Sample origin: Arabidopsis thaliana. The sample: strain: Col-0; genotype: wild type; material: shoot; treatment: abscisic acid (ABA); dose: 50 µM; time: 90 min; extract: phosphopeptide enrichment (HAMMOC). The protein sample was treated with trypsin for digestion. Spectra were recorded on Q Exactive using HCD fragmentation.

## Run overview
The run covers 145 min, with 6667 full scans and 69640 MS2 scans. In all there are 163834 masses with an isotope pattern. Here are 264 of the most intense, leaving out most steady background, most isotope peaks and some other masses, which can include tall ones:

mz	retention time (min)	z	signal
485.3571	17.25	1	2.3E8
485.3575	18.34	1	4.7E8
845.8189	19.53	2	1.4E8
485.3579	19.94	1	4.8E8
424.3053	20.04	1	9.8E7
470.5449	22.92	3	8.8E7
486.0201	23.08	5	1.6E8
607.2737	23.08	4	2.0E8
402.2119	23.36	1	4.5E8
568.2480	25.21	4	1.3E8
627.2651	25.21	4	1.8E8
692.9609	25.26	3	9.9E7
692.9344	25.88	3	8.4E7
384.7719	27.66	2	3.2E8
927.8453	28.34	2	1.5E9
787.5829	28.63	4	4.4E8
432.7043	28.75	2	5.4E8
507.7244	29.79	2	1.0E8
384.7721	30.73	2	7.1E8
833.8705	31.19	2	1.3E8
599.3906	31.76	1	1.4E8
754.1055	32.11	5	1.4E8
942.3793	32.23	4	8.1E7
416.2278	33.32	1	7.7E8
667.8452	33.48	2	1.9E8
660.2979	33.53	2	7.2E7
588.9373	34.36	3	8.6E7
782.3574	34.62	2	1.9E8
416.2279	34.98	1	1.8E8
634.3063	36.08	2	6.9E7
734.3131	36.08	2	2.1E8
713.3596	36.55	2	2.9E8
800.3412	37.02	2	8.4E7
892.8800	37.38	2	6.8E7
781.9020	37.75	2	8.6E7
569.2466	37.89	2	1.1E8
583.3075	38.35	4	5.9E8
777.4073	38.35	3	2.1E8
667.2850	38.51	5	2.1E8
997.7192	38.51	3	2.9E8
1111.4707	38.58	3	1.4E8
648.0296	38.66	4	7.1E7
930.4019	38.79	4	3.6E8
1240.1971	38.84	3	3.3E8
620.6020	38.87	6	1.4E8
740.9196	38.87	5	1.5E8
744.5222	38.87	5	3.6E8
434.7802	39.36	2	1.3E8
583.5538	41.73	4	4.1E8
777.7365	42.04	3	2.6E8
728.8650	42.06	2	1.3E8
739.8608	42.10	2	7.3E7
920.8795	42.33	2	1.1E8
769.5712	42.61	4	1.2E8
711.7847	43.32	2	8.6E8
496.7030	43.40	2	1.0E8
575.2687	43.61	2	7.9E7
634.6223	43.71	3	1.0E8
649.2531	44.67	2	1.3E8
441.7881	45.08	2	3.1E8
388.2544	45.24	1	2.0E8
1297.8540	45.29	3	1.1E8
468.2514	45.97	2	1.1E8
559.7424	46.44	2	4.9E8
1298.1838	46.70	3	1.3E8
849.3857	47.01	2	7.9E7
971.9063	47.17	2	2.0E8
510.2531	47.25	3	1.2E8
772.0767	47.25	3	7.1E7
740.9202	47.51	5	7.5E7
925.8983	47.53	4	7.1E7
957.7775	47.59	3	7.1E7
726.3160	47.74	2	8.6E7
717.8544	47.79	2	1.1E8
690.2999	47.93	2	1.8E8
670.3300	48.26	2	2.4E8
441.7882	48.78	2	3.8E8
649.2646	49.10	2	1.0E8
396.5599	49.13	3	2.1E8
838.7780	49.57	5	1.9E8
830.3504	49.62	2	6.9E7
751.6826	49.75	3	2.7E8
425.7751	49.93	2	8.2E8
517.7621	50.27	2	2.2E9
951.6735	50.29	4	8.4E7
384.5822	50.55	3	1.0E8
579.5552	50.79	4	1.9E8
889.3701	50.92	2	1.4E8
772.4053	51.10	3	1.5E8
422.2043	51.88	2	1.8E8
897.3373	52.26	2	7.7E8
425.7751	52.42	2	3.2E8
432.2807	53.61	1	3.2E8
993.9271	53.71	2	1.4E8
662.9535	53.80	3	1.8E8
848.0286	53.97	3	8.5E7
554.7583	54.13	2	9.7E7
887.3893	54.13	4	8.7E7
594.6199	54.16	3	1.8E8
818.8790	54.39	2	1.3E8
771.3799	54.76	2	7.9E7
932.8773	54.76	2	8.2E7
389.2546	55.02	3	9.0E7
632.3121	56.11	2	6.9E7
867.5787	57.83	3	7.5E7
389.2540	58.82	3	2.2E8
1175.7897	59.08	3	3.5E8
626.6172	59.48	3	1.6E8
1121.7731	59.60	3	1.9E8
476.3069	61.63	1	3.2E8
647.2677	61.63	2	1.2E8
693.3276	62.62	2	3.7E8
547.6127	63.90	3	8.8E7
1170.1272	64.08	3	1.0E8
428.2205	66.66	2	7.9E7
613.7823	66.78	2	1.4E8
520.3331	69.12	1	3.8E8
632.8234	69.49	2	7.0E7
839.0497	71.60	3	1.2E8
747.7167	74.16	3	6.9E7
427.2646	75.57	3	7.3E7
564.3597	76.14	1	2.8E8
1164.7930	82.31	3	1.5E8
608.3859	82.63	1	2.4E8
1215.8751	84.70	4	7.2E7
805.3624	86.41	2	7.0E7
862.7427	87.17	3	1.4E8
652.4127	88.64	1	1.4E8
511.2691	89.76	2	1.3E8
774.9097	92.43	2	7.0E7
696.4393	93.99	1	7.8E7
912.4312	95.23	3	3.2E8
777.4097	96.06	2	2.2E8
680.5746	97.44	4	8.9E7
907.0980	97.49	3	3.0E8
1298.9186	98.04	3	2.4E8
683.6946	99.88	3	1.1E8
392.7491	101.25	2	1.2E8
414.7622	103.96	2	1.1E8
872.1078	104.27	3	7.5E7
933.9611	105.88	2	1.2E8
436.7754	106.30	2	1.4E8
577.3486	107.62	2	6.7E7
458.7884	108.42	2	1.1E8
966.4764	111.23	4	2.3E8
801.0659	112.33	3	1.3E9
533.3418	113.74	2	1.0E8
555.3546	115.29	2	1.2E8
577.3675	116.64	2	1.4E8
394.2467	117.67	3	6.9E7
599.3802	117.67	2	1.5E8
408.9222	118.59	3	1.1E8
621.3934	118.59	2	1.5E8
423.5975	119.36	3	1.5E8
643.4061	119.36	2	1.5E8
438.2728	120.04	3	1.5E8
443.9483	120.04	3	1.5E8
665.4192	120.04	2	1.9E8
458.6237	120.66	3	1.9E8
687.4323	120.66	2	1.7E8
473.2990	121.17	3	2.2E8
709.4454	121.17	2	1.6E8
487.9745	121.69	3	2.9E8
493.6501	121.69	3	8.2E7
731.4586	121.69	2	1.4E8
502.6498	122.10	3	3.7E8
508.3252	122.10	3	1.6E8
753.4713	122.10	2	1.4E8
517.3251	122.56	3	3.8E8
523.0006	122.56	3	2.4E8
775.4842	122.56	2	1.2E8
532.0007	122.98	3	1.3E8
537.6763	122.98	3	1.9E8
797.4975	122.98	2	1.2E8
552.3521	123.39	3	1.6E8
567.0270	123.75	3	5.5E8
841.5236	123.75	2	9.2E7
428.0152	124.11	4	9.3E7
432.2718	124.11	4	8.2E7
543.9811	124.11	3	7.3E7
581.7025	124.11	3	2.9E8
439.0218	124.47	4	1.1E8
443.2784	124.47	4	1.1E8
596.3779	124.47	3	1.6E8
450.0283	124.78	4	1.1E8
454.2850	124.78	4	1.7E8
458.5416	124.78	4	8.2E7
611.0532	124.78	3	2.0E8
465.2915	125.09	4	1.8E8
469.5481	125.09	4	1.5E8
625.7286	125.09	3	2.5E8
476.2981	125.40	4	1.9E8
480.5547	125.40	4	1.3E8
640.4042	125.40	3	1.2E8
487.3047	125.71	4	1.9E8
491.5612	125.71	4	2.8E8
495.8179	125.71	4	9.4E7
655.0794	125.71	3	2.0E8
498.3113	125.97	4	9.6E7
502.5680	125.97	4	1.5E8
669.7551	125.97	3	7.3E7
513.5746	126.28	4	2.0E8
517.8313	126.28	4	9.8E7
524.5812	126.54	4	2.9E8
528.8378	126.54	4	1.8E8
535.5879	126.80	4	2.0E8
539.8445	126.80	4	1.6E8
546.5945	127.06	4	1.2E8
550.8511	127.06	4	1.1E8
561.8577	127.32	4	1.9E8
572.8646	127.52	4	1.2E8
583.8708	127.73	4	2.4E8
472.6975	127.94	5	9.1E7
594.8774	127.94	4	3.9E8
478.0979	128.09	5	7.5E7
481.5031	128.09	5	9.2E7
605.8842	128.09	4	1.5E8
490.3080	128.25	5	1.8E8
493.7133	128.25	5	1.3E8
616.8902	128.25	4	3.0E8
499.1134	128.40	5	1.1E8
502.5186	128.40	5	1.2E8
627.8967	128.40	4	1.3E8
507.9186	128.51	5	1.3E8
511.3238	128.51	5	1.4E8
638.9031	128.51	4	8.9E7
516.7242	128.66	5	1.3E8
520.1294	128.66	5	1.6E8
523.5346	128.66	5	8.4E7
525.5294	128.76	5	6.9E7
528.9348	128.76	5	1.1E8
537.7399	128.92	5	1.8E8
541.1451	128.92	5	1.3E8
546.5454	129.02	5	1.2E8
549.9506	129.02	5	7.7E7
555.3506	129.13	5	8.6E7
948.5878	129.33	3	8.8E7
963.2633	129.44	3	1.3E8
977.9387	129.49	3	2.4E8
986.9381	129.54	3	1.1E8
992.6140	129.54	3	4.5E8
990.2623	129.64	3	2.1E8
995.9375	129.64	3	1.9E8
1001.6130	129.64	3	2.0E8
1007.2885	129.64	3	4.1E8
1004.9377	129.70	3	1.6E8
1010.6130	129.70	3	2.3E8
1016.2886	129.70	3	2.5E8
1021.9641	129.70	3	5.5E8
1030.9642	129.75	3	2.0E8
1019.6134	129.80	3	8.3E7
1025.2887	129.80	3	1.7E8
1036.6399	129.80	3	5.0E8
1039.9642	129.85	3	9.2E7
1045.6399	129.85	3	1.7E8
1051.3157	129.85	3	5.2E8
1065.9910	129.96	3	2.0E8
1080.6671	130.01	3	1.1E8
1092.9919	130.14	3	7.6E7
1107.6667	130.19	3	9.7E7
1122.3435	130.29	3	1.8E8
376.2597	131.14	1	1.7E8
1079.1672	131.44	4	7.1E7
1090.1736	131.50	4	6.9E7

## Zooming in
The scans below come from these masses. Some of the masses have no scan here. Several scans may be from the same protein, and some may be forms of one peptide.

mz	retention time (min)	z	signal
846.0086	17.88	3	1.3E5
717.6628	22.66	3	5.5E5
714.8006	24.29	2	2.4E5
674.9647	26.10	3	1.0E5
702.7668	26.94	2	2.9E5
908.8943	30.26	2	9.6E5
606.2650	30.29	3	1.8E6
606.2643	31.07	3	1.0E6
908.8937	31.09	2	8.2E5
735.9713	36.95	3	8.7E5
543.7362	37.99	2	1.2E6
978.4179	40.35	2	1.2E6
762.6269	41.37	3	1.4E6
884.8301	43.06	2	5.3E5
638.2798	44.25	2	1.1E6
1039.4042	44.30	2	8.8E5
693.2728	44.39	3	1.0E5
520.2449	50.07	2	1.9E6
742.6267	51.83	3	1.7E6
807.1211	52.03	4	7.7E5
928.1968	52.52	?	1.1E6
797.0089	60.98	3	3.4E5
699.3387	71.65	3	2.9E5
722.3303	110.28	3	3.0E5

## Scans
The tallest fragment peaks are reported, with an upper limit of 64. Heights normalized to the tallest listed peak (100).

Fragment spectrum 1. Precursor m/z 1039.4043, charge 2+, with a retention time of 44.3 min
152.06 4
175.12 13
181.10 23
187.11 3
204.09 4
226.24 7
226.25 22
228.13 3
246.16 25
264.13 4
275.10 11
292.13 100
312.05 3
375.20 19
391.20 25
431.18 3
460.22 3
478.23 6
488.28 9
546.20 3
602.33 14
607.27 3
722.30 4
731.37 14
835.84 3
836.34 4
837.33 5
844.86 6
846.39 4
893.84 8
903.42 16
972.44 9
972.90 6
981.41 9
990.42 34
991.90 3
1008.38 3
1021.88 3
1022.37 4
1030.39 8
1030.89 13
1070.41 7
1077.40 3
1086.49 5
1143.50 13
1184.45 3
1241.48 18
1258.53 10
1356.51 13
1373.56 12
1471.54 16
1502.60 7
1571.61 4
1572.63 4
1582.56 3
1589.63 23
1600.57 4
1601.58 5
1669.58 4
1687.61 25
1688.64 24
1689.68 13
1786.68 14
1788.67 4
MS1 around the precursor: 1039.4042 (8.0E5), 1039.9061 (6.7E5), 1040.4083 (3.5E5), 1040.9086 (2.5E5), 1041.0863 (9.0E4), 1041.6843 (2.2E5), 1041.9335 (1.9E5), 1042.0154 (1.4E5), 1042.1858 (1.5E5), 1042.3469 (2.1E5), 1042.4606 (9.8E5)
ID: YQVSEDDGNS(+79.97)GDENLEAR
Confidence: 99%
From: DEUBAD domain-containing protein (C24_LOCUS14798, A0A5S9XI68)
Ion assignments: 175.12 y1 | 246.16 y2 | 375.20 y3 | 488.28 y4 | 602.33 y5 | 731.37 y6 | 903.42 y8 | 1070.41 y9 | 1184.45 y10 | 1241.48 y11 | 1356.51 y12 | 1471.54 y13 | 1600.57 y14 | 1687.61 y15 | 1786.68 y16 | 893.84 y16++ | 292.13 b2 | 391.20 b3 | 478.23 b4 | 607.27 b5 | 722.30 b6 | 837.33 b7 | 972.44 y9-H3PO4 | 1086.49 y10-H3PO4 | 1143.50 y11-H3PO4 | 1258.53 y12-H3PO4 | 1373.56 y13-H3PO4 | 1502.60 y14-H3PO4 | 1582.56 y14-H2O | 1589.63 y15-H3PO4 | 275.10 b2-NH3 | 460.22 b4-H2O | 1077.40 b10-H3PO4 | 264.13 a2 | 990.42 prec-H3PO4++ | 1030.89 prec-NH3++ | 187.11 int(VS) | 228.13 int(QV) | 431.18 int(VSED) | 1601.58 y14 M+1

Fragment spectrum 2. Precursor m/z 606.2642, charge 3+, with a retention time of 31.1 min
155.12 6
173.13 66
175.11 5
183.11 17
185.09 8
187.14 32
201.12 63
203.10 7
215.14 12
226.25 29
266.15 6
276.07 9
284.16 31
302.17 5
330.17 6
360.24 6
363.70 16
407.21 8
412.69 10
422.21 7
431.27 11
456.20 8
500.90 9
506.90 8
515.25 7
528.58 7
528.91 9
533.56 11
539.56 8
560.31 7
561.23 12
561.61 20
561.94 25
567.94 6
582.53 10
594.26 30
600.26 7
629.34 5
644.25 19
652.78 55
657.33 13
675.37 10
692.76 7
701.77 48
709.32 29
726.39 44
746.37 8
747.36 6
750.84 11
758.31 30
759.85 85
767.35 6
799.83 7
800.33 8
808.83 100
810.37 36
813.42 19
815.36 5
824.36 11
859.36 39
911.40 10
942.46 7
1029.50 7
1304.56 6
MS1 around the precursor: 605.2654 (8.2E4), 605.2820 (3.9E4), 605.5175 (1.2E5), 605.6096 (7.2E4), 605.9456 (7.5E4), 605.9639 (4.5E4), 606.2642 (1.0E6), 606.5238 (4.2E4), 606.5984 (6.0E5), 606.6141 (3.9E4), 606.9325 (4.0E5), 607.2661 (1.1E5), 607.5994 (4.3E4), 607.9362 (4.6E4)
ID: VTTLDC(+57.02)SESPS(+79.97)EAGRK
Confidence: 99%
From: Protein CROWDED NUCLEI 4 (CRWN4, Q9FLH0)
Ion assignments: 360.24 y3 | 431.27 y4 | 560.31 y5 | 824.36 y7 | 412.69 y7++ | 911.40 y8 | 456.20 y8++ | 644.25 y11++ | 701.77 y12++ | 758.31 y13++ | 808.83 y14++ | 539.56 y14+++ | 859.36 y15++ | 201.12 b2 | 302.17 b3 | 629.34 y6-H3PO4 | 726.39 y7-H3PO4 | 363.70 y7-H3PO4++ | 813.42 y8-H3PO4 | 407.21 y8-H3PO4++ | 942.46 y9-H3PO4 | 1029.50 y10-H3PO4 | 515.25 y10-H3PO4++ | 1304.56 y12-H3PO4 | 652.78 y12-H3PO4++ | 692.76 y12-H2O++ | 709.32 y13-H3PO4++ | 759.85 y14-H3PO4++ | 799.83 y14-H2O++ | 810.37 y15-H3PO4++ | 183.11 b2-H2O | 284.16 b3-H2O | 173.13 a2 | 600.26 prec-H2O+++ | 175.11 int(TT-CO) | 185.09 int(SP) | 187.14 int(TL-CO) | 203.10 int(TT) | 215.14 int(TL) | 276.07 int(DC(+57.02)) | 330.17 int(TLD) | 800.33 y14-H2O++ M+1

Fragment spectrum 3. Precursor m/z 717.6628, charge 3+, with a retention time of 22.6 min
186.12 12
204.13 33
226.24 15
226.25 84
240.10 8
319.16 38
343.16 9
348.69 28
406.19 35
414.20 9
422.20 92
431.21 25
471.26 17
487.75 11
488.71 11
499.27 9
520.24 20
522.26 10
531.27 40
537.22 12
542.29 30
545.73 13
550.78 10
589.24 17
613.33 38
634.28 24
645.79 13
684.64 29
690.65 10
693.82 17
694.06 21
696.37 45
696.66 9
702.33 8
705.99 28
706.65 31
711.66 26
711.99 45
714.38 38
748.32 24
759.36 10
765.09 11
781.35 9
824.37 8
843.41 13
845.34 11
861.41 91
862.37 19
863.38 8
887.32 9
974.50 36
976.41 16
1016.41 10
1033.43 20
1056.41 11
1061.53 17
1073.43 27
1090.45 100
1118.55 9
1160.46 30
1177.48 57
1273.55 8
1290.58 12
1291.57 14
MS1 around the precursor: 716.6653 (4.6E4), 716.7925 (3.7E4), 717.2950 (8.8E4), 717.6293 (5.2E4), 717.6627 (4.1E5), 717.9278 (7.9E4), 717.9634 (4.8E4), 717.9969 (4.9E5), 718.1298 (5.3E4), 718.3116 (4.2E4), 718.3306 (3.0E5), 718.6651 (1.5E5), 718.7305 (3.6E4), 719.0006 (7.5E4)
ID: KAAEAAATM(+15.99)LSGGNNNNNSN(+0.98)GK
Confidence: 99%
From: Interactor of constitutive active ROPs 2, chloroplastic (ICR2, Q9ZQC5)
Ion assignments: 204.13 y2 | 319.16 y3 | 406.19 y4 | 520.24 y5 | 634.28 y6 | 748.32 y7 | 862.37 y8 | 976.41 y9 | 488.71 y9++ | 1033.43 y10 | 1090.45 y11 | 545.73 y11++ | 1177.48 y12 | 589.24 y12++ | 1290.58 y13 | 645.79 y13++ | 471.26 b5 | 542.29 b6 | 613.33 b7 | 714.38 b8 | 861.41 b9 | 431.21 b9++ | 974.50 b10 | 487.75 b10++ | 1061.53 b11 | 531.27 b11++ | 1118.55 b12 | 702.33 b15++ | 759.36 b16++ | 186.12 y2-H2O | 845.34 y8-NH3 | 1016.41 y10-NH3 | 1073.43 y11-NH3 | 537.22 y11-NH3++ | 1160.46 y12-NH3 | 1273.55 y13-NH3 | 696.37 b8-H2O | 348.69 b8-H2O++ | 843.41 b9-H2O | 422.20 b9-H2O++ | 522.26 b11-H2O++ | 550.78 b12-H2O++ | 693.82 b15-NH3++ | 711.66 prec-H2O+++ | 711.99 prec-NH3+++ | 343.16 int(AAEA)

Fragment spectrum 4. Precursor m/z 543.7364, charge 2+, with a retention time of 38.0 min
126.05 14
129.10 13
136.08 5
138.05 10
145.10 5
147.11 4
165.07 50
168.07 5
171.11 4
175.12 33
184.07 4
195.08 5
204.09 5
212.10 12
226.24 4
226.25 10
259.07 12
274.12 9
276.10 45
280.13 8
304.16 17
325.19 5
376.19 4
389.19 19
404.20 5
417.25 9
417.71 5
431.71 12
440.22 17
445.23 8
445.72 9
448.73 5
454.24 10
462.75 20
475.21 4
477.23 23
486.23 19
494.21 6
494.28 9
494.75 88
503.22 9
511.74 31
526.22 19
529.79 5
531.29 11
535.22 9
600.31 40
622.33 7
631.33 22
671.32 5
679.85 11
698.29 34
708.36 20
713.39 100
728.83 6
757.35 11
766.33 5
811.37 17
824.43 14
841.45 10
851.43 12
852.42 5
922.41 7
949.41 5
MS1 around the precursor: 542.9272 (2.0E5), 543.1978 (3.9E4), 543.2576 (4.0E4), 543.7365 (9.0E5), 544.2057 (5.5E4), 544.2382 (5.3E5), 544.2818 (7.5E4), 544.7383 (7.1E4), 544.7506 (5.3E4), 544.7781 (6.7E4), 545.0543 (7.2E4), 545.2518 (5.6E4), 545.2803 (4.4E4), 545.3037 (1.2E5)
ID: M(+15.99)QLS(+79.97)NLER
Confidence: 99%
From: Protein CROWDED NUCLEI 4 (CRWN4, Q9FLH0)
Ion assignments: 175.12 y1 | 304.16 y2 | 417.25 y3 | 531.29 y4 | 698.29 y5 | 811.37 y6 | 276.10 b2 | 389.19 b3 | 600.31 y5-H3PO4 | 713.39 y6-H3PO4 | 841.45 y7-H3PO4 | 922.41 y7-NH3 | 212.10 b2-CH4SO | 259.07 b2-NH3 | 325.19 b3-CH4SO | 494.75 prec-H3PO4++ | 511.74 prec-CH4SO++ | 535.22 prec-NH3++

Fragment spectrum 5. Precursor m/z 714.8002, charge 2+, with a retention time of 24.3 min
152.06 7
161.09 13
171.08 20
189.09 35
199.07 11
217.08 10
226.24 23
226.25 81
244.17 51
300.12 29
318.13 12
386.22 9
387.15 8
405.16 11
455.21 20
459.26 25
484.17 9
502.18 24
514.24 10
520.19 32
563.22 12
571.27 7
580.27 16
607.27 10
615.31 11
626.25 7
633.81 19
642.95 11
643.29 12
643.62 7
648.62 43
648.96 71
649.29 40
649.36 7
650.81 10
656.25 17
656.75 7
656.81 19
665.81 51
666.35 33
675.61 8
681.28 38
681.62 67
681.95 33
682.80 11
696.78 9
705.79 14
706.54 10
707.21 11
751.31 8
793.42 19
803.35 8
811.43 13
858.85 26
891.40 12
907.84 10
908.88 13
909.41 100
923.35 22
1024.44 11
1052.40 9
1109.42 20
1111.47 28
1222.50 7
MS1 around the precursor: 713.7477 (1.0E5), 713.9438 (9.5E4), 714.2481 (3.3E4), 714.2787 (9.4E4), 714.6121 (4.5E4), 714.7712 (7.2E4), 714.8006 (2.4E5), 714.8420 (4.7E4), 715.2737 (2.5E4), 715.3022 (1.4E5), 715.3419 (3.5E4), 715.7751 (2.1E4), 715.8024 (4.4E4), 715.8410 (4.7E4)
ID: TSESDPVSS(+79.97)PNTK
Confidence: 95%
From: Interactor of constitutive active ROPs 2, chloroplastic (ICR2, Q9ZQC5)
Ion assignments: 459.26 y4 | 626.25 y5 | 909.41 y8 | 455.21 y8++ | 1024.44 y9 | 1111.47 y10 | 189.09 b2 | 318.13 b3 | 405.16 b4 | 520.19 b5 | 803.35 b8 | 615.31 y6-H3PO4 | 811.43 y8-H3PO4 | 891.40 y8-H2O | 1222.50 y11-H2O | 171.08 b2-H2O | 300.12 b3-H2O | 387.15 b4-H2O | 502.18 b5-H2O | 161.09 a2 | 665.81 prec-H3PO4++ | 705.79 prec-H2O++

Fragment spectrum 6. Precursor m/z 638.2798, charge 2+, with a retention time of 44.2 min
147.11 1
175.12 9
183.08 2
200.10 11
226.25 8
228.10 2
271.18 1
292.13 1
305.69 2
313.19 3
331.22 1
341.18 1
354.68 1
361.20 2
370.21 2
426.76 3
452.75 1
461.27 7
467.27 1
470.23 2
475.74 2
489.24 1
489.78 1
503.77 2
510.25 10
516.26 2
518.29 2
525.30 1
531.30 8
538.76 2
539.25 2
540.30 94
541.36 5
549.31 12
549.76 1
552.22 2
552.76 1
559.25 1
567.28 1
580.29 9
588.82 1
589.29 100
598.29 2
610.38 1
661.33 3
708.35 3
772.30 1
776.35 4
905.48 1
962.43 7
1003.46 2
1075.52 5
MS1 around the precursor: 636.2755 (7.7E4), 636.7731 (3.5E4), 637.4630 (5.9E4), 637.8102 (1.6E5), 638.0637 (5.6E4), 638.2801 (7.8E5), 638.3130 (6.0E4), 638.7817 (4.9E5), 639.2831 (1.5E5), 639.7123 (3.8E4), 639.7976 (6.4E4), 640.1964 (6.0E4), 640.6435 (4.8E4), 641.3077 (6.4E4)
ID: TGS(+79.97)LES(+79.97)PLRR
Confidence: 99%
From: Interactor of constitutive active ROPs 2, chloroplastic (ICR2, Q9ZQC5)
Ion assignments: 175.12 y1 | 331.22 y2 | 541.36 y4 | 708.35 y5 | 354.68 y5++ | 475.74 y7++ | 559.25 y8++ | 610.38 y5-H3PO4 | 305.69 y5-H3PO4++ | 370.21 y6-H3PO4++ | 426.76 y7-H3PO4++ | 510.25 y8-H3PO4++ | 538.76 y9-H3PO4++ | 228.10 b3-H3PO4 | 341.18 b4-H3PO4 | 470.23 b5-H3PO4 | 1003.46 b9-H3PO4 | 589.29 prec-H3PO4++

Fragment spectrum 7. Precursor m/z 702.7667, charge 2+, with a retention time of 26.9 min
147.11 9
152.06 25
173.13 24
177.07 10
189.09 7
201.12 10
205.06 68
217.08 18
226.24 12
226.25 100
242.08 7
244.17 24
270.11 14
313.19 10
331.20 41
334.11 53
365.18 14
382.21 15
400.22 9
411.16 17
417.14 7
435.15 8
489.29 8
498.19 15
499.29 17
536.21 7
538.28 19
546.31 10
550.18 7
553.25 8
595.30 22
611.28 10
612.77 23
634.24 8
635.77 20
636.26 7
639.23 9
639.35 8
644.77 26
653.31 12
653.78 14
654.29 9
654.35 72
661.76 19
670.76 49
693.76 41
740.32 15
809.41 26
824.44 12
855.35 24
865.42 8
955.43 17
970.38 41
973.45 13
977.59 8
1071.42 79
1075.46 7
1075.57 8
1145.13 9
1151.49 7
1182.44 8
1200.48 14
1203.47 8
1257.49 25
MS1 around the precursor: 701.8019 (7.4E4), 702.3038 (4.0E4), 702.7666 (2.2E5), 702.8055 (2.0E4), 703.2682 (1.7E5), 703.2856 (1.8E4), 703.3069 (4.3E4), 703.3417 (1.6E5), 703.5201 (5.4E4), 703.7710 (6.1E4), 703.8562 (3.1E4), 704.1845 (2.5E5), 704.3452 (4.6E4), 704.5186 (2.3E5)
ID: M(+15.99)GETDDELSS(+79.97)PK
Confidence: 85%
Also possible: M(+15.99)GETDDELS(+79.97)SPK, 15%
From: Interactor of constitutive active ROPs 2, chloroplastic (ICR2, Q9ZQC5)
Ion assignments (top candidate): 147.11 y1 | 244.17 y2 | 411.16 y3 | 498.19 y4 | 611.28 y5 | 740.32 y6 | 855.35 y7 | 970.38 y8 | 1071.42 y9 | 536.21 y9++ | 1257.49 y11 | 205.06 b2 | 334.11 b3 | 435.15 b4 | 550.18 b5 | 313.19 y3-H3PO4 | 400.22 y4-H3PO4 | 973.45 y9-H3PO4 | 1182.44 y10-H2O | 270.11 b3-CH4SO | 417.14 b4-H2O | 177.07 a2 | 653.78 prec-H3PO4++ | 670.76 prec-CH4SO++ | 693.76 prec-H2O++ | 173.13 int(LS-CO) | 189.09 int(TD-CO) | 201.12 int(LS) | 217.08 int(TD)

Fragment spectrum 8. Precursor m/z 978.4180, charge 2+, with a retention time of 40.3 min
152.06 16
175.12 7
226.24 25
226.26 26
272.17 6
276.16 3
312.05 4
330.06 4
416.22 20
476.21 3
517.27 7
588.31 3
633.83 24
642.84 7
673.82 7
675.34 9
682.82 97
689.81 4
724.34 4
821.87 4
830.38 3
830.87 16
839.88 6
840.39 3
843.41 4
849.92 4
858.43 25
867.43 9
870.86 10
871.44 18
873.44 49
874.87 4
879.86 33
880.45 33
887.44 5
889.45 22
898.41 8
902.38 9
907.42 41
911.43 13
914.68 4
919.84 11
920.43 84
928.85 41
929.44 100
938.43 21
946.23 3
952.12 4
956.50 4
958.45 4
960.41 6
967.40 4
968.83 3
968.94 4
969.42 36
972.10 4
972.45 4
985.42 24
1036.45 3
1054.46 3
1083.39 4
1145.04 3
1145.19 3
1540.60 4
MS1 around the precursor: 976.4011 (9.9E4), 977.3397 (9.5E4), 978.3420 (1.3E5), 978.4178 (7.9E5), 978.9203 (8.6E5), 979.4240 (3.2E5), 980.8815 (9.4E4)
ID: (-17.03)-QPTTT(+79.97)PGRT(+79.97)PTSATPSGR
Confidence: 95%
From: Transcription factor GTE4 (GTE4, Q9LNC4)
Ion assignments: 175.12 y1 | 416.22 y4 | 517.27 y5 | 588.31 y6 | 675.34 y7 | 873.44 y9 | 1054.46 y10 | 682.82 y13++ | 902.38 b8 | 1083.39 b9 | 1540.60 b14 | 1036.45 y10-H2O | 633.83 y13-H3PO4++ | 673.82 y13-H2O++ | 724.34 y14-H3PO4++ | 985.42 b9-H3PO4 | 929.44 prec-H3PO4++ | 969.42 prec-H2O++

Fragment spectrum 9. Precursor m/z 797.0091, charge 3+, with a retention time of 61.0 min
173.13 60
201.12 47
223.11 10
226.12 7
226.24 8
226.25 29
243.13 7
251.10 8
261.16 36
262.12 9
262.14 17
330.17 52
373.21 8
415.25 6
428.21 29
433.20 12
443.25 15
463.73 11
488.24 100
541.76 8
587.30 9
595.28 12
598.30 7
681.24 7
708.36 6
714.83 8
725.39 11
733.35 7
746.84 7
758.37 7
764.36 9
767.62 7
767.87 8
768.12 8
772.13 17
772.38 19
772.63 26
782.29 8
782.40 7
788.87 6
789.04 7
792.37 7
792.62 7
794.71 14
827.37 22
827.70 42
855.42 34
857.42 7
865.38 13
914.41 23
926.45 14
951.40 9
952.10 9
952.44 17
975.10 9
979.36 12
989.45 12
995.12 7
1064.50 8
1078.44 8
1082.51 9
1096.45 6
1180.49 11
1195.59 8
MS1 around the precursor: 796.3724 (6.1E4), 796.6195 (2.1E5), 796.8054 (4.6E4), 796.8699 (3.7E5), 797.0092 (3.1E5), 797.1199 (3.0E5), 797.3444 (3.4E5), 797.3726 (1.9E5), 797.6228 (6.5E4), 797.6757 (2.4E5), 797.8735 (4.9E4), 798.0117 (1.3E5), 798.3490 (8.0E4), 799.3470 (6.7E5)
ID: YSDEADTQSVISS(+79.97)PQNVPEDK
Confidence: 65%
Also possible: YSDEADTQSVIS(+79.97)SPQNVPEDK, 35%
From: Protein CROWDED NUCLEI 4 (CRWN4, Q9FLH0)
Ion assignments (top candidate): 262.14 y2 | 488.24 y4 | 587.30 y5 | 926.45 y8 | 463.73 y8++ | 1180.49 y10 | 251.10 b2 | 681.24 b6 | 782.29 b7 | 1096.45 b10 | 1082.51 y10-H3PO4 | 541.76 y10-H3PO4++ | 1195.59 y11-H3PO4 | 598.30 y11-H3PO4++ | 1064.50 y20-H3PO4++ | 979.36 b9-H2O | 1078.44 b10-H2O | 223.11 a2

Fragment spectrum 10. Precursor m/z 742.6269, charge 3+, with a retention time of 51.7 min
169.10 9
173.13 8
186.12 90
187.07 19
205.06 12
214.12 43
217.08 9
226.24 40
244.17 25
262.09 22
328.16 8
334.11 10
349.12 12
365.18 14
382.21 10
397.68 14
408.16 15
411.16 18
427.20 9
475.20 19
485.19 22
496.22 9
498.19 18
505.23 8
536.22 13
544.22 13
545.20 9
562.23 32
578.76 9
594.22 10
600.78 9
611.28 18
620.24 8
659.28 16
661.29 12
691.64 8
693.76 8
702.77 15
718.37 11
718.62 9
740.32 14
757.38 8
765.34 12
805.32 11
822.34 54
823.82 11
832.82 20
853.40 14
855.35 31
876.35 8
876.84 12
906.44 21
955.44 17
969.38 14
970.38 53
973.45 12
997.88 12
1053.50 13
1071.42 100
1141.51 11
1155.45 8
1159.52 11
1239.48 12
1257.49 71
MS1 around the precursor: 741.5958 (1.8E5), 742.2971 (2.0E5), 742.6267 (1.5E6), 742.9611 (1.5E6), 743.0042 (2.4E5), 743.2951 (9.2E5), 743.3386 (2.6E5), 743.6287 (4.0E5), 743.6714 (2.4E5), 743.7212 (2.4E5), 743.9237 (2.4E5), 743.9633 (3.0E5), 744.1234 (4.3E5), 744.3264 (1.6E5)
Against scan 7, this peptide measures about 821.34 Da heavier. Recurring here: scan 7's y4, y5, y6, y7, y8, y9, y9++ and y11. Shifted by that mass: that scan's b3 to 1155.45 (b10 here).
ID: NVNM(+15.99)SPYM(+15.99)GETDDELSS(+79.97)PK
Confidence: 98%
From: Interactor of constitutive active ROPs 2, chloroplastic (ICR2, Q9ZQC5)
Ion assignments: 244.17 y2 | 411.16 y3 | 498.19 y4 | 611.28 y5 | 740.32 y6 | 855.35 y7 | 970.38 y8 | 1071.42 y9 | 536.22 y9++ | 1257.49 y11 | 702.77 y12++ | 832.82 y14++ | 876.35 y15++ | 214.12 b2 | 328.16 b3 | 475.20 b4 | 562.23 b5 | 659.28 b6 | 822.34 b7 | 969.38 b8 | 1155.45 b10 | 757.38 y7-H3PO4 | 973.45 y9-H3PO4 | 1159.52 y11-H3PO4 | 620.24 y11-H2O++ | 693.76 y12-H2O++ | 823.82 y14-H2O++ | 997.88 y17-H2O++ | 544.22 b5-H2O | 545.20 b5-NH3 | 805.32 b7-NH3 | 186.12 a2 | 187.07 int(GE) | 205.06 int(M(+15.99)G) | 217.08 int(TD) | 262.09 int(NM(+15.99)) | 334.11 int(M(+15.99)GE) | 349.12 int(NM(+15.99)S) | 408.16 int(PYM(+15.99)) | 594.22 int(PYM(+15.99)GE) | 876.84 y15++ M+1

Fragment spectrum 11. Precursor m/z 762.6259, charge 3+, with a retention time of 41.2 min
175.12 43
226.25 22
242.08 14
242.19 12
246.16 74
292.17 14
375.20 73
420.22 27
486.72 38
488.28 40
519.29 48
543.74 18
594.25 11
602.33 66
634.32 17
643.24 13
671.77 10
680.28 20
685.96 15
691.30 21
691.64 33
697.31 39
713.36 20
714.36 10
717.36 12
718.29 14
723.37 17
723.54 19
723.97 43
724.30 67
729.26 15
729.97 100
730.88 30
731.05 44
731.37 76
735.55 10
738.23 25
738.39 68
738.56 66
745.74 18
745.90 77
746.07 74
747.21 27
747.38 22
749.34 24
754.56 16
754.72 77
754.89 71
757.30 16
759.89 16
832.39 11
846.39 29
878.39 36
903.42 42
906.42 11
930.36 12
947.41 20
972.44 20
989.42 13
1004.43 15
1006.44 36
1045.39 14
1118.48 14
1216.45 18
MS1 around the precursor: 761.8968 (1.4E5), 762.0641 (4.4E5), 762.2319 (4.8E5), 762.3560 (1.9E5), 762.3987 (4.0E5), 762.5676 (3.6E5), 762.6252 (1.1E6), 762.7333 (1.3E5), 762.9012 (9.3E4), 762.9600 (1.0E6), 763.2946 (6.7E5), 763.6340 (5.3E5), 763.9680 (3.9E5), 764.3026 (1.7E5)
Against scan 1, the neutral mass is about 208.06 Da heavier. Shared peaks include that scan's y1, y2, y3, y4, y5, y6 and y8. Shifted by that mass: scan 1's b6 to 930.36 (b7 here), b7 to 1045.39 (b8 here).
ID: KYQVS(+79.97)EDDGNS(+79.97)GDENLEAR
Confidence: 99%
From: DEUBAD domain-containing protein (C24_LOCUS14798, A0A5S9XI68)
Ion assignments: 175.12 y1 | 246.16 y2 | 375.20 y3 | 488.28 y4 | 602.33 y5 | 731.37 y6 | 846.39 y7 | 903.42 y8 | 292.17 b2 | 420.22 b3 | 519.29 b4 | 930.36 b7 | 1045.39 b8 | 1216.45 b10 | 713.36 y6-H2O | 972.44 y9-H3PO4 | 486.72 y9-H3PO4++ | 543.74 y10-H3PO4++ | 717.36 b6-H3PO4 | 832.39 b7-H3PO4 | 947.41 b8-H3PO4 | 1004.43 b9-H3PO4 | 1118.48 b10-H3PO4 | 643.24 b11-H3PO4++ | 729.26 b13-H3PO4++ | 729.97 prec-H3PO4+++

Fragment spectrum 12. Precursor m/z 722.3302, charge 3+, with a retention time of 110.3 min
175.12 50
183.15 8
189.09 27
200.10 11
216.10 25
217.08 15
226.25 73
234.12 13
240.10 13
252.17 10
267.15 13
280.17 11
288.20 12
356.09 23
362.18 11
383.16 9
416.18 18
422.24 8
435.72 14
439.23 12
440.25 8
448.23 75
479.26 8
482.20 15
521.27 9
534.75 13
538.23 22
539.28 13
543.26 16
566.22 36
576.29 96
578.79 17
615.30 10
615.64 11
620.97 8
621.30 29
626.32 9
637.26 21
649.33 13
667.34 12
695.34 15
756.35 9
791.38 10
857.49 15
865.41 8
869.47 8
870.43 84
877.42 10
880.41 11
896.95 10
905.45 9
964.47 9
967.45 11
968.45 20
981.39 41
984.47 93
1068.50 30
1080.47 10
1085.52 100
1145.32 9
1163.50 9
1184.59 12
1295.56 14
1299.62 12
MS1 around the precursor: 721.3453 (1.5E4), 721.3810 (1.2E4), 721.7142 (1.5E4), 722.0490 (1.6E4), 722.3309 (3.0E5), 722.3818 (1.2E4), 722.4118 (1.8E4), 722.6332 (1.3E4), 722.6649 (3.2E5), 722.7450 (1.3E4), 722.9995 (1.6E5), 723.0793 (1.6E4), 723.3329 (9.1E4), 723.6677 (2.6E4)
ID: STS(+79.97)PIAQTDVTNFFQC(+57.02)LR
Confidence: 95%
From: hypothetical protein (At4g29790, A0A178V846)
Ion assignments: 175.12 y1 | 288.20 y2 | 448.23 y3 | 576.29 y4 | 362.18 y5++ | 870.43 y6 | 435.72 y6++ | 984.47 y7 | 1085.52 y8 | 543.26 y8++ | 1184.59 y9 | 1299.62 y10 | 905.45 y15++ | 189.09 b2 | 356.09 b3 | 566.22 b5 | 637.26 b6 | 981.39 b9 | 1080.47 b10 | 1295.56 b12 | 967.45 y7-NH3 | 1068.50 y8-NH3 | 534.75 y8-NH3++ | 756.35 y12-NH3++ | 791.38 y13-H2O++ | 896.95 y15-NH3++ | 539.28 b6-H3PO4 | 667.34 b7-H3PO4 | 1163.50 b11-H2O | 538.23 a5 | 200.10 int(AQ) | 216.10 int(TN) | 217.08 int(TD) | 416.18 int(AQTD) | 626.32 int(PIAQTD)

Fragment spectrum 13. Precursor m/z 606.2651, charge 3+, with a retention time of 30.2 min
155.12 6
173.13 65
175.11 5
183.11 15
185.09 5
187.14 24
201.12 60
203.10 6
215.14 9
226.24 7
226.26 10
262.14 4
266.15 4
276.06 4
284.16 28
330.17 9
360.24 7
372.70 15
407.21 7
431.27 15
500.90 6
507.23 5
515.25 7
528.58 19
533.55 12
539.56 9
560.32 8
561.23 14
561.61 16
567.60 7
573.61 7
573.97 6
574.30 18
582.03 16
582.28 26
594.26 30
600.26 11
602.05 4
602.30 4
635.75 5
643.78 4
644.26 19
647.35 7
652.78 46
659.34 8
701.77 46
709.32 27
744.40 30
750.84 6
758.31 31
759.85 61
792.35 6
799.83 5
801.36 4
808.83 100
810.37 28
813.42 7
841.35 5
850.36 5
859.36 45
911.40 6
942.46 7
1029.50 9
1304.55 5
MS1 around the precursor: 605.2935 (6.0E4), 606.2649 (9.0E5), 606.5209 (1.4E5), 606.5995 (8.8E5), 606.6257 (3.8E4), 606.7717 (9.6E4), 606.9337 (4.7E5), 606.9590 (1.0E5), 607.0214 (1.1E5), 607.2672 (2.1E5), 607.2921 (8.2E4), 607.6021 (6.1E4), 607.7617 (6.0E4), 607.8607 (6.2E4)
Same precursor as scan 2. A modification may sit on another residue here, which would move the fragments between the two sites. Shared peaks include that scan's y5, y8, y11++, y12++, y13++, y14++, y14+++ and y15++.
ID: VTTLDC(+57.02)SES(+79.97)PSEAGRK
Confidence: 99%
From: Protein CROWDED NUCLEI 4 (CRWN4, Q9FLH0)
Ion assignments: 360.24 y3 | 431.27 y4 | 560.32 y5 | 647.35 y6 | 744.40 y7 | 372.70 y7++ | 911.40 y8 | 644.26 y11++ | 701.77 y12++ | 758.31 y13++ | 808.83 y14++ | 539.56 y14+++ | 859.36 y15++ | 201.12 b2 | 813.42 y8-H3PO4 | 407.21 y8-H3PO4++ | 942.46 y9-H3PO4 | 1029.50 y10-H3PO4 | 515.25 y10-H3PO4++ | 635.75 y11-NH3++ | 1304.55 y12-H3PO4 | 652.78 y12-H3PO4++ | 709.32 y13-H3PO4++ | 759.85 y14-H3PO4++ | 799.83 y14-H2O++ | 810.37 y15-H3PO4++ | 850.36 y15-H2O++ | 183.11 b2-H2O | 284.16 b3-H2O | 173.13 a2 | 600.26 prec-H2O+++ | 175.11 int(TT-CO) | 185.09 int(PS) | 187.14 int(TL-CO) | 203.10 int(TT) | 215.14 int(TL) | 276.06 int(DC(+57.02)) | 330.17 int(TLD)

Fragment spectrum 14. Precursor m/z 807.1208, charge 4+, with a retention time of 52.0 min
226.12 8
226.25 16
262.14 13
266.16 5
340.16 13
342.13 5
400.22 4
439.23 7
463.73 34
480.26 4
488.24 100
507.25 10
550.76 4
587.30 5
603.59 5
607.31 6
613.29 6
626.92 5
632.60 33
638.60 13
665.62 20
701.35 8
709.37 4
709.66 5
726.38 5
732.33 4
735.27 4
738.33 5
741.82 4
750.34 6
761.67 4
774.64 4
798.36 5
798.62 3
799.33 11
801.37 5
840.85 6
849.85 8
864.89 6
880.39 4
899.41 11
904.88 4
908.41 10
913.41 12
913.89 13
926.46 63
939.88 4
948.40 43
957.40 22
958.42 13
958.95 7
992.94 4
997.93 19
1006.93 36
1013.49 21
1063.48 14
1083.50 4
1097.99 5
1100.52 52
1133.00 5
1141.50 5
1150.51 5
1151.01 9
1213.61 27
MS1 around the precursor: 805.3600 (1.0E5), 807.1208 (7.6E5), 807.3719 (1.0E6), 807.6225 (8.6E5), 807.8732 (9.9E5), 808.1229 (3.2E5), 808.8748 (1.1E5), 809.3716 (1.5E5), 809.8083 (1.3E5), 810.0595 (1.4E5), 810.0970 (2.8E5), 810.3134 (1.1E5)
ID: KHDVTQKYS(+79.97)DEADTQSVISSPQNVPEDK
Confidence: 80%
Also possible: KHDVT(+79.97)QKYSDEADTQSVISSPQNVPEDK, 10%; KHDVTQKY(+79.97)SDEADTQSVISSPQNVPEDK, 5%
From: Protein CROWDED NUCLEI 4 (CRWN4, Q9FLH0)
Ion assignments (top candidate): 262.14 y2 | 488.24 y4 | 587.30 y5 | 701.35 y6 | 926.46 y8 | 463.73 y8++ | 1013.49 y9 | 507.25 y9++ | 1100.52 y10 | 550.76 y10++ | 1213.61 y11 | 607.31 y11++ | 266.16 b2 | 480.26 b4 | 709.37 b6 | 741.82 b12++ | 799.33 b13++ | 849.85 b14++ | 913.89 b15++ | 957.40 b16++ | 638.60 b16+++ | 1006.93 b17++ | 1063.48 b18++ | 738.33 b19+++ | 1150.51 b20++ | 880.39 b23+++ | 913.41 b24+++ | 1083.50 y10-NH3 | 750.34 b13-H3PO4++ | 840.85 b14-H2O++ | 864.89 b15-H3PO4++ | 904.88 b15-H2O++ | 908.41 b16-H3PO4++ | 948.40 b16-H2O++ | 997.93 b17-H2O++ | 1097.99 b19-H2O++ | 1141.50 b20-H2O++ | 226.12 int(PQ) | 340.16 int(PQN) | 342.13 int(PED) | 439.23 int(PQNV) | 1151.01 b20++ M+1

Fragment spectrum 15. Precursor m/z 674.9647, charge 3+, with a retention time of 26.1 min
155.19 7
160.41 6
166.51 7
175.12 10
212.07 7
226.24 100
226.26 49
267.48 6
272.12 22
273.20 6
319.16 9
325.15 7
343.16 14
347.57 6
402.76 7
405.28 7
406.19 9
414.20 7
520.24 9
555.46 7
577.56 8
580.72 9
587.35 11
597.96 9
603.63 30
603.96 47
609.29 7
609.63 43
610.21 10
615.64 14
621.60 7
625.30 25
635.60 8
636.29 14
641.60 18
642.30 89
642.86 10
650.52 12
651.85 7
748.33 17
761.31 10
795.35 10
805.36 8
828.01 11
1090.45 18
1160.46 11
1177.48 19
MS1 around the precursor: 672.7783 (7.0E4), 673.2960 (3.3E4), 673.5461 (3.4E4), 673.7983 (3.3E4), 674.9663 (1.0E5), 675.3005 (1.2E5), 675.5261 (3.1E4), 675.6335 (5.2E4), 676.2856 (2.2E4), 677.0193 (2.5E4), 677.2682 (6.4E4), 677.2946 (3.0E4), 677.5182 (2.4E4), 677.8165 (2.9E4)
Compared with scan 3, this peptide measures about 128.09 Da lighter. Shared peaks include scan 3's y3, y4, y5, y7, y11 and y12. Shifted by that mass: that scan's b5 to 343.16 (b4 here), b6 to 414.20 (b5 here).
ID: AAEAAATM(+15.99)LSGGNNNNNSN(+0.98)GK
Confidence: 85%
Also possible: something unlisted, 15%
From: Interactor of constitutive active ROPs 2, chloroplastic (ICR2, Q9ZQC5)
Ion assignments: 319.16 y3 | 406.19 y4 | 520.24 y5 | 748.33 y7 | 1090.45 y11 | 1177.48 y12 | 805.36 y16++ | 272.12 b3 | 343.16 b4 | 414.20 b5 | 1160.46 y12-NH3 | 580.72 y12-NH3++ | 761.31 y15-NH3++ | 325.15 b4-H2O

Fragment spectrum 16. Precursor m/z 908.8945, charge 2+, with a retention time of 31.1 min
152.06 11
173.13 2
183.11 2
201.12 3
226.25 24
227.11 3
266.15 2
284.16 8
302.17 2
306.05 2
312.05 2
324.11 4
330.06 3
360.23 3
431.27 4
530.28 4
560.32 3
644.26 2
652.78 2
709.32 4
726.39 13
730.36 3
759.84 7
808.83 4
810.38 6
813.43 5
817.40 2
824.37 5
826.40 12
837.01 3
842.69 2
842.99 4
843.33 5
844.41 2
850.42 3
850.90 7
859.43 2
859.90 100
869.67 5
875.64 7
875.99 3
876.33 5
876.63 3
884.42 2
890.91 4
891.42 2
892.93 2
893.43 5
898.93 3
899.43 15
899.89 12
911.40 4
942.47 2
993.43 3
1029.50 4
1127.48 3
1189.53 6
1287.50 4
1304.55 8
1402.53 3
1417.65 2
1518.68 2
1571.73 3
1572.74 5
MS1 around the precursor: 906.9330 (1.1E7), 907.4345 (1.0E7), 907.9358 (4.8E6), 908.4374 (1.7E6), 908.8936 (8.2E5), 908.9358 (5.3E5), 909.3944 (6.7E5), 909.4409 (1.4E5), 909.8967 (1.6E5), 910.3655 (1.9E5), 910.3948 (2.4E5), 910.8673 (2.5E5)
Same neutral mass as scan 13, at another charge. A modification may sit on another residue here, which would move the fragments between the two sites. Recurring here: scan 13's b2, y3, y4, y5, y8, y11++ and y14++.
ID: VTTLDC(+57.02)SESPS(+79.97)EAGRK
Confidence: 98%
From: Protein CROWDED NUCLEI 4 (CRWN4, Q9FLH0)
Ion assignments: 360.23 y3 | 431.27 y4 | 560.32 y5 | 824.37 y7 | 911.40 y8 | 1127.48 y10 | 1287.50 y11 | 644.26 y11++ | 1402.53 y12 | 808.83 y14++ | 201.12 b2 | 302.17 b3 | 530.28 b5 | 993.43 b9 | 726.39 y7-H3PO4 | 813.43 y8-H3PO4 | 942.47 y9-H3PO4 | 1029.50 y10-H3PO4 | 1189.53 y11-H3PO4 | 1304.55 y12-H3PO4 | 652.78 y12-H3PO4++ | 1417.65 y13-H3PO4 | 709.32 y13-H3PO4++ | 1518.68 y14-H3PO4 | 759.84 y14-H3PO4++ | 183.11 b2-H2O | 284.16 b3-H2O | 173.13 a2 | 859.90 prec-H3PO4++ | 899.89 prec-H2O++

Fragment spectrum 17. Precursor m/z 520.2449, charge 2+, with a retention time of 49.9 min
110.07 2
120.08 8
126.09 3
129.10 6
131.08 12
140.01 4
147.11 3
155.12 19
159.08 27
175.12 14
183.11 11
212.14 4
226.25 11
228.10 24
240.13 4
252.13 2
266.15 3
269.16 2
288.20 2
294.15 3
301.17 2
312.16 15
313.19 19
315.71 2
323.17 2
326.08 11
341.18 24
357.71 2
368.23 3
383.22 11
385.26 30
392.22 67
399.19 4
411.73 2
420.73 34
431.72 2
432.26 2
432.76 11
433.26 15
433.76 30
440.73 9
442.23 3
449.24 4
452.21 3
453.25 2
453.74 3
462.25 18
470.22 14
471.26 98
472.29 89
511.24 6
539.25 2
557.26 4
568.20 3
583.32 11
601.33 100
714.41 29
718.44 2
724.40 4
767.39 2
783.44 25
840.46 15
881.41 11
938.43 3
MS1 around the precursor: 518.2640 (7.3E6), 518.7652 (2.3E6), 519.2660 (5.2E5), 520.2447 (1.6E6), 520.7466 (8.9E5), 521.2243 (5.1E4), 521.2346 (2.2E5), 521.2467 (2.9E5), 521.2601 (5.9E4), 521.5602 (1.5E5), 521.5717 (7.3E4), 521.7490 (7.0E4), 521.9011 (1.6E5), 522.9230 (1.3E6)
Relative to scan 6, the neutral mass is about 236.07 Da lighter. Shared peaks include that scan's y1. Shifted by that mass, divided by the ion's charge: that scan's y5 to 472.29 (y4 here), y7++ to 357.71 (y6++ here).
ID: TGS(+79.97)LESPLR
Confidence: 99%
From: Interactor of constitutive active ROPs 2, chloroplastic (ICR2, Q9ZQC5)
Ion assignments: 175.12 y1 | 288.20 y2 | 385.26 y3 | 472.29 y4 | 601.33 y5 | 301.17 y5++ | 714.41 y6 | 357.71 y6++ | 881.41 y7 | 938.43 y8 | 159.08 b2 | 326.08 b3 | 568.20 b5 | 368.23 y3-NH3 | 583.32 y5-H2O | 783.44 y7-H3PO4 | 392.22 y7-H3PO4++ | 840.46 y8-H3PO4 | 420.73 y8-H3PO4++ | 228.10 b3-H3PO4 | 341.18 b4-H3PO4 | 470.22 b5-H3PO4 | 557.26 b6-H3PO4 | 767.39 b8-H3PO4 | 131.08 a2 | 471.26 prec-H3PO4++ | 511.24 prec-H2O++

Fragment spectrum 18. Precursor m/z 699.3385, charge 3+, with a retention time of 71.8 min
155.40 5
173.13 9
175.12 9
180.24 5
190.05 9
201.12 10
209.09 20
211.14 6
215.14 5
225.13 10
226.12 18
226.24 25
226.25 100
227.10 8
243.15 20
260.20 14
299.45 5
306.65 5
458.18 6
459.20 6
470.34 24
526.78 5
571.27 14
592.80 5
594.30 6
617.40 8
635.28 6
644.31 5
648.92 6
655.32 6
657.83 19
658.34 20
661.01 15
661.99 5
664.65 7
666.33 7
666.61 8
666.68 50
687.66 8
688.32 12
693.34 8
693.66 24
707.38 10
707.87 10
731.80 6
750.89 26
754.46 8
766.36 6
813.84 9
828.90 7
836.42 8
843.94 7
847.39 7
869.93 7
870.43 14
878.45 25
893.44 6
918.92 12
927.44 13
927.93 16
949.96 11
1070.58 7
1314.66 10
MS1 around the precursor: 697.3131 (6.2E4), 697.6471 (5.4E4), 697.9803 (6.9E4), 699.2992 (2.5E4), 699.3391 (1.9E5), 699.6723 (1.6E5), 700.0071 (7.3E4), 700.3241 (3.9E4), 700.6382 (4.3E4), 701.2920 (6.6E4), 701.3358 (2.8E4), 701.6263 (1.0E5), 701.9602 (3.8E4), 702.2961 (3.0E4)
ID: NKS(+79.97)SVSVGGMNNSHFPILK
Confidence: 85%
Also possible: NKSS(+79.97)VSVGGMNNSHFPILK, 10%
From: DEUBAD domain-containing protein (C24_LOCUS14798, A0A5S9XI68)
Ion assignments (top candidate): 260.20 y2 | 470.34 y4 | 617.40 y5 | 754.46 y6 | 1314.66 y12 | 657.83 y12++ | 707.38 y13++ | 750.89 y14++ | 843.94 y16++ | 927.44 y17++ | 243.15 b2 | 813.84 b15++ | 918.92 b17++ | 526.78 y9-NH3++ | 878.45 y17-H3PO4++ | 225.13 b2-H2O | 226.12 b2-NH3 | 731.80 b14-NH3++ | 869.93 b17-H3PO4++ | 666.68 prec-H3PO4+++ | 693.34 prec-H2O+++ | 693.66 prec-NH3+++ | 211.14 int(PI) | 658.34 y12++ M+1 | 870.43 b17-H3PO4++ M+1 | 927.93 y17++ M+1

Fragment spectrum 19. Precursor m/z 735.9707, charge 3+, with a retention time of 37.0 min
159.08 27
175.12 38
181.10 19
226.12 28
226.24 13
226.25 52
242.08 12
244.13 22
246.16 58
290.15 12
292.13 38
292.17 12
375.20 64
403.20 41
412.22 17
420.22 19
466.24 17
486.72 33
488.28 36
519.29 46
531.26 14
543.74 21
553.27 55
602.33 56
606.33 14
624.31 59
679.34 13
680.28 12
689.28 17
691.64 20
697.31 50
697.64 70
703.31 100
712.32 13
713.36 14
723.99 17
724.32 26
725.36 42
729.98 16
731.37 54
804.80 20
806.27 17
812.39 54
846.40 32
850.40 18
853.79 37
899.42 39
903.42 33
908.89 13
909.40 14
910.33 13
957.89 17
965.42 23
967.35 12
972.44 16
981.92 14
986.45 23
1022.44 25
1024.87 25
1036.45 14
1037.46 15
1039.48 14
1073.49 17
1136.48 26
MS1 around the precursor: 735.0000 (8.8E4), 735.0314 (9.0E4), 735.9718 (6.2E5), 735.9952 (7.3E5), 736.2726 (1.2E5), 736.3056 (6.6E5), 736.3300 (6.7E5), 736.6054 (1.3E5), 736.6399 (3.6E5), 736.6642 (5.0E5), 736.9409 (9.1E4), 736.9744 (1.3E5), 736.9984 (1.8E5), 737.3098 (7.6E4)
Against scan 11, the neutral mass is about 79.97 Da lighter. Shared peaks include scan 11's y1, y2, y3, y4, y5, y6, y7 and y8. Shifted by that mass: that scan's b7 to 850.40, b8 to 965.42, b10 to 1136.48.
ID: KYQVSEDDGNS(+79.97)GDENLEAR
Confidence: 99%
From: DEUBAD domain-containing protein (C24_LOCUS14798, A0A5S9XI68)
Ion assignments: 175.12 y1 | 246.16 y2 | 375.20 y3 | 488.28 y4 | 602.33 y5 | 731.37 y6 | 846.40 y7 | 903.42 y8 | 292.17 b2 | 420.22 b3 | 519.29 b4 | 606.33 b5 | 850.40 b7 | 965.42 b8 | 1022.44 b9 | 1136.48 b10 | 713.36 y6-H2O | 972.44 y9-H3PO4 | 486.72 y9-H3PO4++ | 543.74 y10-H3PO4++ | 908.89 y17-H3PO4++ | 689.28 b13-H3PO4++ | 703.31 prec-H3PO4+++ | 292.13 int(YQ)

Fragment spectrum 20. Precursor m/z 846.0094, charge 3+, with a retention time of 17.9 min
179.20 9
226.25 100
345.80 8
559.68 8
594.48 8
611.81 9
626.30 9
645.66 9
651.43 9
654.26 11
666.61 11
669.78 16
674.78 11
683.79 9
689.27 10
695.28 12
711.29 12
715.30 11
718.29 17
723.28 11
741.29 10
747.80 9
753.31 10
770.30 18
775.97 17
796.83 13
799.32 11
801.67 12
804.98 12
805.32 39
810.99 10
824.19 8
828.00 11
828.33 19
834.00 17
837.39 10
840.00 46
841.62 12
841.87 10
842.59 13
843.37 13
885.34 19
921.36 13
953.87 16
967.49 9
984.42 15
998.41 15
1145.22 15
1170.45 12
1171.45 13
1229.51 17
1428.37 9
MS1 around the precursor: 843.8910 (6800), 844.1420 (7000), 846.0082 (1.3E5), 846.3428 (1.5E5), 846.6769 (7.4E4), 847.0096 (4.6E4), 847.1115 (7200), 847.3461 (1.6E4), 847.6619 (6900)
ID: no peptide assigned

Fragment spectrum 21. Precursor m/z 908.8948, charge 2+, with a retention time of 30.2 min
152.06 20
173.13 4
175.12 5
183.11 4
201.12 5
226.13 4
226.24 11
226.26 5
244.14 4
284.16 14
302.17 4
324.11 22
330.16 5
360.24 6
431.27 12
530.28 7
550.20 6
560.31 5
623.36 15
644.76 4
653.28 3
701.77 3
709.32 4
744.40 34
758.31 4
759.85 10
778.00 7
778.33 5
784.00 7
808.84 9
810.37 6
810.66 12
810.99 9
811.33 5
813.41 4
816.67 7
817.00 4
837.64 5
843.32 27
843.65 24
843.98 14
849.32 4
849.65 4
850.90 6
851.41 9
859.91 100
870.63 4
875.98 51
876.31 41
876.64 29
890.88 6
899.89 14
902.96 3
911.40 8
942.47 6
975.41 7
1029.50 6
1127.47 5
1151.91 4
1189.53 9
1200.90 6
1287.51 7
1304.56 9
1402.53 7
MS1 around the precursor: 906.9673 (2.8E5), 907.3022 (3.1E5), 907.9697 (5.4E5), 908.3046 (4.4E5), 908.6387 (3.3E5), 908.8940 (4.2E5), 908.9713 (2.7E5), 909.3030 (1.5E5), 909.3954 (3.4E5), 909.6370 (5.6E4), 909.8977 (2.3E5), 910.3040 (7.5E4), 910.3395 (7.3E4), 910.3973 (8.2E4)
The same precursor as scan 16. A modification may sit on another residue here, which would move the fragments between the two sites. Recurring here: scan 16's y3, y4, y5, y8, y10, y11, y12 and y14++.
ID: VTTLDC(+57.02)SES(+79.97)PSEAGRK
Confidence: 99%
From: Protein CROWDED NUCLEI 4 (CRWN4, Q9FLH0)
Ion assignments: 360.24 y3 | 431.27 y4 | 560.31 y5 | 744.40 y7 | 911.40 y8 | 1127.47 y10 | 1287.51 y11 | 1402.53 y12 | 701.77 y12++ | 758.31 y13++ | 808.84 y14++ | 201.12 b2 | 302.17 b3 | 530.28 b5 | 813.41 y8-H3PO4 | 942.47 y9-H3PO4 | 1029.50 y10-H3PO4 | 1189.53 y11-H3PO4 | 1304.56 y12-H3PO4 | 709.32 y13-H3PO4++ | 759.85 y14-H3PO4++ | 810.37 y15-H3PO4++ | 183.11 b2-H2O | 284.16 b3-H2O | 975.41 b9-H3PO4 | 173.13 a2 | 859.91 prec-H3PO4++ | 899.89 prec-H2O++ | 330.16 int(TLD)

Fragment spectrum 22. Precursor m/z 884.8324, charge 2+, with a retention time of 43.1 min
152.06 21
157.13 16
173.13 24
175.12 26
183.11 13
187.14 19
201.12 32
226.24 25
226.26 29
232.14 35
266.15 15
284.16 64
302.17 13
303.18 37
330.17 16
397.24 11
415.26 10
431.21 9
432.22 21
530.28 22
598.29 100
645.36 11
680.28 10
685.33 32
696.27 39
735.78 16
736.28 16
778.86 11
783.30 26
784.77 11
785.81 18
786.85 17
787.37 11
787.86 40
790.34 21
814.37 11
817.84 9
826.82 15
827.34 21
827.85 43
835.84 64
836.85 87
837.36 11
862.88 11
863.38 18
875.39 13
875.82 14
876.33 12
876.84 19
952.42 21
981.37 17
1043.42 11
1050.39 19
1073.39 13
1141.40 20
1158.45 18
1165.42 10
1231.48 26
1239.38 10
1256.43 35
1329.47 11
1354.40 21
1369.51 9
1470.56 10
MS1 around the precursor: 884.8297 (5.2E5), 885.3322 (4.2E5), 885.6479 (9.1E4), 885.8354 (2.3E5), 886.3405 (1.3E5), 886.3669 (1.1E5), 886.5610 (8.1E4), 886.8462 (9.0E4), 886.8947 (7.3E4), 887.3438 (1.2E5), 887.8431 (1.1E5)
Compared with scan 2, this peptide measures about 48.12 Da lighter. Shared peaks include that scan's b2 and b3. Shifted by that mass, divided by the ion's charge: scan 2's y14++ to 784.77 (y13++ here).
ID: VTTLDC(+57.02)S(+79.97)ESPS(+79.97)EAGR
Confidence: 99%
From: Protein CROWDED NUCLEI 4 (CRWN4, Q9FLH0)
Ion assignments: 175.12 y1 | 232.14 y2 | 303.18 y3 | 432.22 y4 | 696.27 y6 | 783.30 y7 | 1239.38 y10 | 1354.40 y11 | 784.77 y13++ | 201.12 b2 | 302.17 b3 | 415.26 b4 | 530.28 b5 | 1073.39 b9 | 598.29 y6-H3PO4 | 685.33 y7-H3PO4 | 814.37 y8-H3PO4 | 981.37 y9-H3PO4 | 1141.40 y10-H3PO4 | 1256.43 y11-H3PO4 | 1369.51 y12-H3PO4 | 1470.56 y13-H3PO4 | 735.78 y13-H3PO4++ | 183.11 b2-H2O | 284.16 b3-H2O | 397.24 b4-H2O | 173.13 a2 | 835.84 prec-H3PO4++ | 875.82 prec-H2O++ | 330.17 int(TLD) | 431.21 int(TTLD) | 736.28 y13-H3PO4++ M+1

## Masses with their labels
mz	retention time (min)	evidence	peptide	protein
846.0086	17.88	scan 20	unknown	-
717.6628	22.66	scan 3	KAAEAAATM(+15.99)LSGGNNNNNSN(+0.98)GK	ICR2
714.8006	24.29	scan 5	TSESDPVSS(+79.97)PNTK	ICR2
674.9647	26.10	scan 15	AAEAAATM(+15.99)LSGGNNNNNSN(+0.98)GK	ICR2
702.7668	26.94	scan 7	M(+15.99)GETDDELSS(+79.97)PK (site uncertain)	ICR2
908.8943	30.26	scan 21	VTTLDC(+57.02)SES(+79.97)PSEAGRK	CRWN4
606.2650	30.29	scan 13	VTTLDC(+57.02)SES(+79.97)PSEAGRK	CRWN4
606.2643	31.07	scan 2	VTTLDC(+57.02)SESPS(+79.97)EAGRK	CRWN4
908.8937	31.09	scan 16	VTTLDC(+57.02)SESPS(+79.97)EAGRK	CRWN4
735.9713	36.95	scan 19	KYQVSEDDGNS(+79.97)GDENLEAR	DEUBAD domain-containing protein (A0A5S9XI68)
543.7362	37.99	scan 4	M(+15.99)QLS(+79.97)NLER	CRWN4
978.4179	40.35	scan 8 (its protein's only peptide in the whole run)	(-17.03)-QPTTT(+79.97)PGRT(+79.97)PTSATPSGR	GTE4 (rests on one peptide)
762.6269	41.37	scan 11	KYQVS(+79.97)EDDGNS(+79.97)GDENLEAR	DEUBAD domain-containing protein (A0A5S9XI68)
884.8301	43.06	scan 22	VTTLDC(+57.02)S(+79.97)ESPS(+79.97)EAGR	CRWN4
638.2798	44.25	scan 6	TGS(+79.97)LES(+79.97)PLRR	ICR2
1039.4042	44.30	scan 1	YQVSEDDGNS(+79.97)GDENLEAR	DEUBAD domain-containing protein (A0A5S9XI68)
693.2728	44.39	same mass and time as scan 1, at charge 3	YQVSEDDGNS(+79.97)GDENLEAR	DEUBAD domain-containing protein (A0A5S9XI68)
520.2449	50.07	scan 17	TGS(+79.97)LESPLR	ICR2
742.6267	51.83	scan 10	NVNM(+15.99)SPYM(+15.99)GETDDELSS(+79.97)PK	ICR2
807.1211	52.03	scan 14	KHDVTQKYS(+79.97)DEADTQSVISSPQNVPEDK (site uncertain)	CRWN4
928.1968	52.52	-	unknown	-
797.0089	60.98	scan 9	YSDEADTQSVISS(+79.97)PQNVPEDK (site uncertain)	CRWN4
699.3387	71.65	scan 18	NKS(+79.97)SVSVGGMNNSHFPILK (site uncertain)	DEUBAD domain-containing protein (A0A5S9XI68)
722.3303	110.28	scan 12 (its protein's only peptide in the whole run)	STS(+79.97)PIAQTDVTNFFQC(+57.02)LR	hypothetical protein (A0A178V846) (rests on one peptide)

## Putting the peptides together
- Scans 1, 11, 18 and 19: 3 peptides of DEUBAD domain-containing protein (C24_LOCUS14798, A0A5S9XI68). These scans cover residues 539-557 and 704-722 of its 1299 residues.
- Scans 2, 4, 9, 13, 14, 16, 21 and 22: 5 peptides of Protein CROWDED NUCLEI 4 (CRWN4, Q9FLH0). These scans cover residues 756-763, 899-926 and 962-977 of its 1010 residues.
- Scans 3, 5, 6, 7, 10, 15 and 17: 7 peptides of Interactor of constitutive active ROPs 2, chloroplastic (ICR2, Q9ZQC5). These scans cover residues 31-43, 509-530, 535-544 and 546-564 of its 583 residues.